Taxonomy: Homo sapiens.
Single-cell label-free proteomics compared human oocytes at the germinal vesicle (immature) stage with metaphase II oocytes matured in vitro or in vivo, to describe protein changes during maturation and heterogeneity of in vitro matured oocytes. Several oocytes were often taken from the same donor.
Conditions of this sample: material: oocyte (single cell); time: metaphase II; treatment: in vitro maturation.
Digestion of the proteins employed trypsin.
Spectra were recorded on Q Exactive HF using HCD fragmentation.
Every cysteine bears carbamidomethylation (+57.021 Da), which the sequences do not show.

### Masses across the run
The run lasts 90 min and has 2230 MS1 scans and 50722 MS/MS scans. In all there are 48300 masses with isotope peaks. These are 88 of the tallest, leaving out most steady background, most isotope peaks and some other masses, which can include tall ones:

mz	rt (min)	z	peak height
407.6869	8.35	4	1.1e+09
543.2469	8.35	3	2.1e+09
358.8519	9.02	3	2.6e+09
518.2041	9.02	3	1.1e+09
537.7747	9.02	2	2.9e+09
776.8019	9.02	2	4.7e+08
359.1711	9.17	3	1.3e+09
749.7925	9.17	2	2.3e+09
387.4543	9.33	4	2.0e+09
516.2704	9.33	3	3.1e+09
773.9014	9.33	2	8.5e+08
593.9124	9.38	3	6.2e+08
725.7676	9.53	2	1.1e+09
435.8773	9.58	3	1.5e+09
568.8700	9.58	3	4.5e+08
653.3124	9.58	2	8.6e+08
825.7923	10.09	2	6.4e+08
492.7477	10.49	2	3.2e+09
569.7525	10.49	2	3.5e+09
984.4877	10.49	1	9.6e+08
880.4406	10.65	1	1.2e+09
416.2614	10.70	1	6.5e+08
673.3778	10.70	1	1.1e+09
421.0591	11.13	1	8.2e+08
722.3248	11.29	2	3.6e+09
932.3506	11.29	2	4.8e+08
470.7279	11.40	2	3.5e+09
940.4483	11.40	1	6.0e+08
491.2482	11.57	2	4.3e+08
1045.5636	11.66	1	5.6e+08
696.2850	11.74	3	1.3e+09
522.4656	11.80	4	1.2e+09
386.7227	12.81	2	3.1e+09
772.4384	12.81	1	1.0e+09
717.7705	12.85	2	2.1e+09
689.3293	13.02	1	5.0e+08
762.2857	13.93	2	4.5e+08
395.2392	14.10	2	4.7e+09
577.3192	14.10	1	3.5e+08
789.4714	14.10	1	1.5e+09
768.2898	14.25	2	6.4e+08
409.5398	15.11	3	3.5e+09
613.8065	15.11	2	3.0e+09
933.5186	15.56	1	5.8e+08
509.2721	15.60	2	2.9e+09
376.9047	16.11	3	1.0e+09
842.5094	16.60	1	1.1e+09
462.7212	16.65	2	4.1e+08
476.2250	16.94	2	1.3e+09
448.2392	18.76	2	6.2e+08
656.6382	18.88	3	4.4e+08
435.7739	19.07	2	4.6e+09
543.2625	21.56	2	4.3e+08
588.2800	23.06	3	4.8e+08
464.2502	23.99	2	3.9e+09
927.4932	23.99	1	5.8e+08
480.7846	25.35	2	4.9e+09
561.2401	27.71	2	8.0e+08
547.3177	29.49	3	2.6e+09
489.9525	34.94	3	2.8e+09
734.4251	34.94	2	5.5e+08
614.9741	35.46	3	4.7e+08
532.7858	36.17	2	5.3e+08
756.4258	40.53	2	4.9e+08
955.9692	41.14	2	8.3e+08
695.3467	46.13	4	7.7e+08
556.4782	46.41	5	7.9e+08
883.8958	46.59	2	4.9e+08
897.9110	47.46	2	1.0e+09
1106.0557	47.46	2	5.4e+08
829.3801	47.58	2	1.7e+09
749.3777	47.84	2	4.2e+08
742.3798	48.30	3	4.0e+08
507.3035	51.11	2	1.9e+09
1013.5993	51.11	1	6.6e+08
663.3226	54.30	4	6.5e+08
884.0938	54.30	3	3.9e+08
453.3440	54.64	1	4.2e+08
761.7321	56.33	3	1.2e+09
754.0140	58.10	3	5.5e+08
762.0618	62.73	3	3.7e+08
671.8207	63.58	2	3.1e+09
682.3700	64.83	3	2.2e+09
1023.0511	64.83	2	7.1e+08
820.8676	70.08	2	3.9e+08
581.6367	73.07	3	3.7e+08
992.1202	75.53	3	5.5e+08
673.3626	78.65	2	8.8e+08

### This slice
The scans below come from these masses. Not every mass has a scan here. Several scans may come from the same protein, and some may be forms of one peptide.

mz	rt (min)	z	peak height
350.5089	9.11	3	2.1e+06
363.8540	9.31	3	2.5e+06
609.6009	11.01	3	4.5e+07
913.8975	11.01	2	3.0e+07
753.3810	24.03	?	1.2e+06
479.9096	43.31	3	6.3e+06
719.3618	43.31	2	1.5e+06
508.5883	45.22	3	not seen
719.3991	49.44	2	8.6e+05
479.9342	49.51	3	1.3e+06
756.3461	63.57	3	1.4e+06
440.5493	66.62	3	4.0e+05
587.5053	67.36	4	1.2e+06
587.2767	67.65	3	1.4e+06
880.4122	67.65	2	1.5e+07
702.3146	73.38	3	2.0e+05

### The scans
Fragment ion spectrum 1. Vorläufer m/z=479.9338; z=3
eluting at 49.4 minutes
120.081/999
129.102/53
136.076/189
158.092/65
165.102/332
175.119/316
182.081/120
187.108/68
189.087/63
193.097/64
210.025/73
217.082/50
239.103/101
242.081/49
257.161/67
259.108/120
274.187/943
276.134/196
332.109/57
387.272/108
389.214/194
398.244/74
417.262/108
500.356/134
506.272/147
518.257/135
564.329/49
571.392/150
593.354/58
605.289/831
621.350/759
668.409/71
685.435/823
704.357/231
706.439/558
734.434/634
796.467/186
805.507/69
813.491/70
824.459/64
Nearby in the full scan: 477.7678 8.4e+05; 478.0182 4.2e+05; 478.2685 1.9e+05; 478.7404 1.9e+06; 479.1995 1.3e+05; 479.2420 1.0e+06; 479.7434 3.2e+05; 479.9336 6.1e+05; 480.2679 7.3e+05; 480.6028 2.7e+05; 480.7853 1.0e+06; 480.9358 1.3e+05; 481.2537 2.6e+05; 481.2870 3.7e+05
Peak identities: 120.081: imm. F | 158.092: y1-17 | 175.119: y1 | 187.108: int. VS | 189.087: int. SE-28 | 217.082: int. SE | 257.161: y2-17 | 274.187: y2 | 332.109: int. SED | 389.214: y3 | 417.262: b3 | 518.257: y4 | 564.329: b4 | 593.354: a5 | 605.289: y5 | 621.350: b5 | 704.357: y6 | 706.439: a6 | 734.434: b6
Peptide matches:
  RFLFGLVSEDVR - firm, 99%
Another precursor seems to contribute: FQNALLVR (2+, m/z 480.79): 276.134: b2 | 387.272: y3 | 500.356: y4 | 571.392: y5 | 685.435: y6 | 813.491: y7

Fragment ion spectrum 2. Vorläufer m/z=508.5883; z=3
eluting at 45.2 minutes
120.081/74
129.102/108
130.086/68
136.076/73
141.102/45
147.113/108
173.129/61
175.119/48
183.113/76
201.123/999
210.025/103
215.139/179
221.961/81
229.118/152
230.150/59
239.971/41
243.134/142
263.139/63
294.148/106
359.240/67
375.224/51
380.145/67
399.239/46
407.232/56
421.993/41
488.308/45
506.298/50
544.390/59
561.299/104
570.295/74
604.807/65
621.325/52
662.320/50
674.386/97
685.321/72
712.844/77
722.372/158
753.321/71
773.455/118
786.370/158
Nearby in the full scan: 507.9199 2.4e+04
Peak identities: 173.129: a2 | 175.119: y1 | 183.113: b2-18 | 201.123: b2 | 359.240: y3 | 561.299: y5 | 662.320: y12(2+) | 674.386: y6 | 712.844: y13(2+) | 753.321: b7
Peptide matches:
  VTDQGVMPLSDALR and a sodium ion in place of a proton (+21.982 Da), position not fixed by the fragments - good, 90%

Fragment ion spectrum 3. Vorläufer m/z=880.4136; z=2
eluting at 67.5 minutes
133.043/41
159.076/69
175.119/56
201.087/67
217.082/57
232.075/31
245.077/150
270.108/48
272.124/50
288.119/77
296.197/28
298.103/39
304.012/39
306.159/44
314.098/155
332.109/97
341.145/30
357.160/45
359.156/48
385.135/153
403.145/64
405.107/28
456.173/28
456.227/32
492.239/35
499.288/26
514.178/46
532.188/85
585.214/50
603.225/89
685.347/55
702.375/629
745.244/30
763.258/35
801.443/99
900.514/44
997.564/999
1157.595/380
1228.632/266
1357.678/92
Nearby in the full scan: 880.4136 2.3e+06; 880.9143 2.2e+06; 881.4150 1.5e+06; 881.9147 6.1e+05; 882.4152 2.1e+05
Peak identities: 133.043: imm. C(cam) | 159.076: int. SA | 175.119: y1 | 201.087: int. AE | 217.082: a2 | 232.075: int. AC | 245.077: b2 | 270.108: int. ESA-18 | 272.124: int. AEA | 288.119: int. ESA | 296.197: int. PVV | 306.159: y2 | 314.098: b3-18 | 332.109: b3 | 357.160: int. CPV | 359.156: int. SAEA | 385.135: b4-18 | 403.145: b4 | 456.227: int. CPVV | 492.239: y3 | 499.288: y8(2+) | 514.178: b5-18 | 532.188: b5 | 585.214: b6-18 | 603.225: b6 | 685.347: y5-17 | 702.375: y5 | 745.244: b7-18 | 763.258: b7 | 801.443: y6 | 900.514: y7 | 997.564: y8 | 1157.595: y9 | 1228.632: y10 | 1357.678: y11
Peptide matches:
  DESAEACPVVPLWMR - firm, 99%

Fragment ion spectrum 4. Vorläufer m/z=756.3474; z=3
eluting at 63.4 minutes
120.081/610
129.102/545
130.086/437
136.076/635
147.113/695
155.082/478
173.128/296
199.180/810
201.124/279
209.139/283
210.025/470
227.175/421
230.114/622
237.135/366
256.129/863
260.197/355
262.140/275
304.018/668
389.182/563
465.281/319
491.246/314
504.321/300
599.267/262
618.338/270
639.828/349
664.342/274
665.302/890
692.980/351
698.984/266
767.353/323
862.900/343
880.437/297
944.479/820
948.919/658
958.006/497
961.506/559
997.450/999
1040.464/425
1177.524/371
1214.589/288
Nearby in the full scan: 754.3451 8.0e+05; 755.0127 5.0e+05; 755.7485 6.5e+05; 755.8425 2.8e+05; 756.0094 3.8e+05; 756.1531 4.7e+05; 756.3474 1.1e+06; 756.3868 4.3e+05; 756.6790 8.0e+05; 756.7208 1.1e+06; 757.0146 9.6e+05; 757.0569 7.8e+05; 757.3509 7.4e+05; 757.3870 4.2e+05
Peak identities: 120.081: imm. F | 129.102: y1-18 | 130.086: y1-17 | 147.113: y1 | 155.082: b2-18 | 256.129: b3-18 | 262.140: y2 | 491.246: y4 | 599.267: int. PGDTLD | 665.302: y17(3+) | 698.984: y18(3+) | 767.353: y6 | 862.900: y14(2+) | 880.437: y7 | 948.919: y16(2+) | 997.450: y17(2+) | 1040.464: y8 | 1177.524: y9
Peptide matches:
  ATTPGDTLDAFHCLFETQDK - firm, 99%

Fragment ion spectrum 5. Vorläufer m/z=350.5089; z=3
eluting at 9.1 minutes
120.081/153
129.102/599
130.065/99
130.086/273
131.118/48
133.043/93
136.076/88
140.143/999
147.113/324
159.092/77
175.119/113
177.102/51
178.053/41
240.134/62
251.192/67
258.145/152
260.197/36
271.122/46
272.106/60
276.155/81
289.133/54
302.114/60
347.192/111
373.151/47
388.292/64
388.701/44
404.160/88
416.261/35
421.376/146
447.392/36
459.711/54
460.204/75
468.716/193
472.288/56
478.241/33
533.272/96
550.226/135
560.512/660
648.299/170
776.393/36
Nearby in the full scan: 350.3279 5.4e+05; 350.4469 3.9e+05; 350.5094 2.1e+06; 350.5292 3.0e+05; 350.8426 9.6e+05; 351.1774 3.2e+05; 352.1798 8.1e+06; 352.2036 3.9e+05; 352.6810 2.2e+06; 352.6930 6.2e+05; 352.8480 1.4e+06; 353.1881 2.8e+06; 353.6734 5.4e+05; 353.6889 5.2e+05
Peak identities: 129.102: y1-18 | 130.086: y1-17 | 133.043: imm. C(cam) | 147.113: y1 | 159.092: imm. W | 258.145: y2-18 | 276.155: y2 | 347.192: y3 | 373.151: int. DWA | 388.701: y6(2+) | 404.160: int. CKD | 459.711: y7-18(2+) | 460.204: y7-17(2+) | 468.716: y7(2+) | 533.272: y4 | 648.299: y5 | 776.393: y6
Peptide matches:
  LCKDWAEK - firm, 99%

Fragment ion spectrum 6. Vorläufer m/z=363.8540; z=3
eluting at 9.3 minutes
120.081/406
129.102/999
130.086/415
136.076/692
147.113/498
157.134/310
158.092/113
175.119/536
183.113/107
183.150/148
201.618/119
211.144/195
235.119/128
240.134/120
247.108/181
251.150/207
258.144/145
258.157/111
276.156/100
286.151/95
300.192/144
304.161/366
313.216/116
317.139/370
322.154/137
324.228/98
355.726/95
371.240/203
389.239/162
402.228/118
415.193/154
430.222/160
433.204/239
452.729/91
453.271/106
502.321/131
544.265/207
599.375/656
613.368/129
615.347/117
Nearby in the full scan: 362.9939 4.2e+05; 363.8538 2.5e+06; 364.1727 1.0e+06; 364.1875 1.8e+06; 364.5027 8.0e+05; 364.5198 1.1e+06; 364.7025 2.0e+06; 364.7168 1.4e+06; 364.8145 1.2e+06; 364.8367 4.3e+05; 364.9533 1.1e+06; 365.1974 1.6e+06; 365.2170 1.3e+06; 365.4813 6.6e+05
Peak identities: 158.092: y1-17 | 175.119: y1 | 286.151: y2-18 | 304.161: y2 | 317.139: b2 | 322.154: y5-17(2+) | 402.228: a3 | 415.193: y3-18 | 430.222: b3 | 433.204: y3 | 544.265: b4
Peptide matches:
  RCLNLEER - firm, 99%

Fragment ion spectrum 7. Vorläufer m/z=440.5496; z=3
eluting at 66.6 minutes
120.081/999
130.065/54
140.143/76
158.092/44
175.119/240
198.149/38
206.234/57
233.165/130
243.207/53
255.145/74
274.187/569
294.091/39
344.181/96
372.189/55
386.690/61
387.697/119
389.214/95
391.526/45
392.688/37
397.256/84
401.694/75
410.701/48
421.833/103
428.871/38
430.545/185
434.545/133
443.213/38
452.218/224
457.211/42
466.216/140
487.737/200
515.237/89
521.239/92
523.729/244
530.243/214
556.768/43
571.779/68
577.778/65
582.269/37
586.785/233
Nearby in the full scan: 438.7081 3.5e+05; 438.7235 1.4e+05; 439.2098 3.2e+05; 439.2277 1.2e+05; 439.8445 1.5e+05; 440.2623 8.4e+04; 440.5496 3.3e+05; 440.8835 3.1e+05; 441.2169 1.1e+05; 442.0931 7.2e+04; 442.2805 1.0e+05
Compared with scan 1, the neutral mass is about 118.15 Da lighter. Shared peaks include that scan's y1, y2 and y3.
Peak identities: 120.081: imm. F | 158.092: y1-17 | 175.119: y1 | 233.165: a2 | 274.187: y2 | 372.189: y3-17 | 389.214: y3 | 391.526: y10(3+) | 434.545: p-18(3+) | 521.239: y9-18(2+) | 530.243: y9(2+) | 577.778: y10-18(2+) | 586.785: y10(2+)
Peptide matches:
  FLFGLVSEDVR + a calcium ion in place of two protons (+37.947 Da) (site open) - good, 90%

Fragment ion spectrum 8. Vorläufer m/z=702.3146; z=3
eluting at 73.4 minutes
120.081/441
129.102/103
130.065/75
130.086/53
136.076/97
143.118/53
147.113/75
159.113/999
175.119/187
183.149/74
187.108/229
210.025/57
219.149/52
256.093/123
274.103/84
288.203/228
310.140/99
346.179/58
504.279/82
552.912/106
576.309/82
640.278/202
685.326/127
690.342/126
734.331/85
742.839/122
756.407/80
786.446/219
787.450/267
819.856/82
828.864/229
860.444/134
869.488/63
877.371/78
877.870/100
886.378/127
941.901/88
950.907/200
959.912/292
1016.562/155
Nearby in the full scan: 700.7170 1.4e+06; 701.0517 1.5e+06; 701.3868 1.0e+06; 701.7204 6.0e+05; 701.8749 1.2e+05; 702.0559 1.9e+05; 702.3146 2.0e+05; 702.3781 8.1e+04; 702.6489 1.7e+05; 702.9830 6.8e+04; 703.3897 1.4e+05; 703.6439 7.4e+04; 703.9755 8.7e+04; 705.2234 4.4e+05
Peak identities: 120.081: imm. F | 159.113: a2 | 175.119: y1 | 187.108: b2 | 256.093: int. GES-18 | 274.103: int. GES | 288.203: y2 | 504.279: y4 | 640.278: y17(3+) | 690.342: y6 | 734.331: y13-17(2+) | 742.839: y13(2+) | 819.856: y15-18(2+) | 828.864: y15(2+) | 860.444: y8 | 877.371: y16-18(2+) | 877.870: y16-17(2+) | 886.378: y16(2+) | 950.907: y17-18(2+) | 959.912: y17(2+)
Peptide matches:
  SVFDGDDLMVQGLGESELR, carrying a potassium ion in place of a proton (+37.956 Da) at an undetermined site - good, 90%

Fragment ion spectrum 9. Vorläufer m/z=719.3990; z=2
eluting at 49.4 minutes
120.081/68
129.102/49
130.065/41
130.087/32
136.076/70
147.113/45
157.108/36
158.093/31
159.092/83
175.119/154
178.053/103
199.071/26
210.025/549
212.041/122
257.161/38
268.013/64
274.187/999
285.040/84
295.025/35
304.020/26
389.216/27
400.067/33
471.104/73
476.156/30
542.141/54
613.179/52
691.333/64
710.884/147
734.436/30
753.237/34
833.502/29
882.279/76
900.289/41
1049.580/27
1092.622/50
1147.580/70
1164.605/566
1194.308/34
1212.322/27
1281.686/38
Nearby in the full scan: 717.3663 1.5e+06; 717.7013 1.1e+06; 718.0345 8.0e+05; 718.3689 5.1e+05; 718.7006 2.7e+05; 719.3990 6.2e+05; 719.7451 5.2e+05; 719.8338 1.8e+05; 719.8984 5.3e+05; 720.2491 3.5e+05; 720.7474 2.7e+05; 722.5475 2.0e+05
The same neutral mass as scan 1, in a different charge state and at about the same time. The peaks in common include that scan's b6, y1, y2 and y3.
Peak identities: 120.081: imm. F | 157.108: y1-18 | 158.093: y1-17 | 175.119: y1 | 257.161: y2-17 | 274.187: y2 | 389.216: y3 | 710.884: p-17(2+) | 734.436: b6 | 833.502: b7 | 1049.580: b9 | 1147.580: b10-17 | 1164.605: b10 | 1281.686: y11
Peptide matches:
  RFLFGLVSEDVR - firm, 99%

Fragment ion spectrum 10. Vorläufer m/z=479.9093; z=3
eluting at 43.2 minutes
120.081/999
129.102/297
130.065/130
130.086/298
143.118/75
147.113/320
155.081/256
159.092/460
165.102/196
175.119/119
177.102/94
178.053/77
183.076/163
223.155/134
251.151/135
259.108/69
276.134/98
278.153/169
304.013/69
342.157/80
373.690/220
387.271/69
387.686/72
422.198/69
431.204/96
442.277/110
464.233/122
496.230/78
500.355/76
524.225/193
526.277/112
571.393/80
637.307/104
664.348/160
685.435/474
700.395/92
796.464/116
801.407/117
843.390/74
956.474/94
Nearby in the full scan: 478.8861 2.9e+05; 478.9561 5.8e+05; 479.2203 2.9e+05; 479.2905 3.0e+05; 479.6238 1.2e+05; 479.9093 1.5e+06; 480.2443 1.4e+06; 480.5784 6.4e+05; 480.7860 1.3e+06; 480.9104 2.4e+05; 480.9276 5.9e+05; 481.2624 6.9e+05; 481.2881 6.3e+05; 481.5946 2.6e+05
Peak identities: 120.081: imm. F | 129.102: y1-18 | 130.086: y1-17 | 147.113: y1 | 155.081: a2 | 159.092: imm. W | 183.076: b2 | 223.155: int. HI-28 | 251.151: int. HI | 276.134: int. AGF | 278.153: y2 | 342.157: int. GFH | 387.686: b7(2+) | 422.198: b8-18(2+) | 431.204: b8(2+) | 464.233: y3 | 496.230: a5 | 524.225: b5 | 526.277: y8(2+) | 637.307: b6 | 664.348: y5 | 801.407: y6 | 843.390: b8-18 | 956.474: b9-18
Peptide matches:
  [Gln->pyro-Glu]-QAGFHIHSLWMK - firm, 99%

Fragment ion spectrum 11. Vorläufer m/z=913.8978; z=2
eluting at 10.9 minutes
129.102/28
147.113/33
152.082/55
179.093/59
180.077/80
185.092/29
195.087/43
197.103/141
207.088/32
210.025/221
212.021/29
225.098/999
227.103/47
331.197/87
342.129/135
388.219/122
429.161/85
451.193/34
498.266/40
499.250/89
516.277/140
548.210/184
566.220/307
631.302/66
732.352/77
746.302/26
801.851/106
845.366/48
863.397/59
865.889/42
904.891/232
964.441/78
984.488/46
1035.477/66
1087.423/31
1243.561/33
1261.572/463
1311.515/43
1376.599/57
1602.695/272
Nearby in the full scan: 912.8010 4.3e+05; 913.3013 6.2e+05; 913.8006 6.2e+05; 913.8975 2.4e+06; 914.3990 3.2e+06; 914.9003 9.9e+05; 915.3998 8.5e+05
Peak identities: 129.102: y1-18 | 147.113: y1 | 185.092: int. SP | 197.103: a2 | 207.088: b2-18 | 225.098: b2 | 227.103: int. PE | 331.197: y3 | 342.129: int. PED | 388.219: y4 | 429.161: int. SPED | 451.193: b4 | 498.266: y5-18 | 499.250: y5-17 | 516.277: y5 | 548.210: b5-18 | 566.220: b5 | 631.302: y6 | 732.352: y7 | 801.851: y15(2+) | 845.366: y16(2+) | 863.397: y8 | 904.891: p-18(2+) | 964.441: y9 | 1035.477: y10 | 1243.561: y12-18 | 1261.572: y12 | 1311.515: b12 | 1376.599: y13 | 1602.695: y15
Peptide matches:
  HSPEDPEATMTDQGPSK - firm, 99%

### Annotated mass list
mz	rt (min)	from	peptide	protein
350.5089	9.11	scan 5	LCKDWAEK	NLRP5
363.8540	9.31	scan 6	RCLNLEER	NLRP5
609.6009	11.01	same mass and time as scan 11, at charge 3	HSPEDPEATMTDQGPSK	NLRP5
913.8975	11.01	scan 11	HSPEDPEATMTDQGPSK	NLRP5
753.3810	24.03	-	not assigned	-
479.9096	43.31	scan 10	[Gln->pyro-Glu]-QAGFHIHSLWMK	NLRP5
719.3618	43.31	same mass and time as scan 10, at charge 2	[Gln->pyro-Glu]-QAGFHIHSLWMK	NLRP5
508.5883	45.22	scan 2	VTDQGVMPLSDALR with a sodium ion in place of a proton (+21.982 Da); the site is not settled	NLRP5
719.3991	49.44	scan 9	RFLFGLVSEDVR	NLRP5
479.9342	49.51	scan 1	RFLFGLVSEDVR	NLRP5
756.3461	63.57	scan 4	ATTPGDTLDAFHCLFETQDK	NLRP5
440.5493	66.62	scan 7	FLFGLVSEDVR, carrying a calcium ion in place of two protons (+37.947 Da) at an undetermined site	NLRP5
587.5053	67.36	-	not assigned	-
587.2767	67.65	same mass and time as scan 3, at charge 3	DESAEACPVVPLWMR	NLRP5
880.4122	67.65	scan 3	DESAEACPVVPLWMR	NLRP5
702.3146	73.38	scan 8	SVFDGDDLMVQGLGESELR with a potassium ion in place of a proton (+37.956 Da); the site is not settled	NLRP5

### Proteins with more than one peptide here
- Scans 1, 2, 3, 4, 5, 6, 7, 8, 9, 10 and 11: 10 peptides of NACHT, LRR and PYD domains-containing protein 5 (NLRP5, P59047). These scans cover residues 149-165, 377-384, 518-525, 544-562, 623-646, 678-697, 747-761 and 906-919 of its 1200 residues.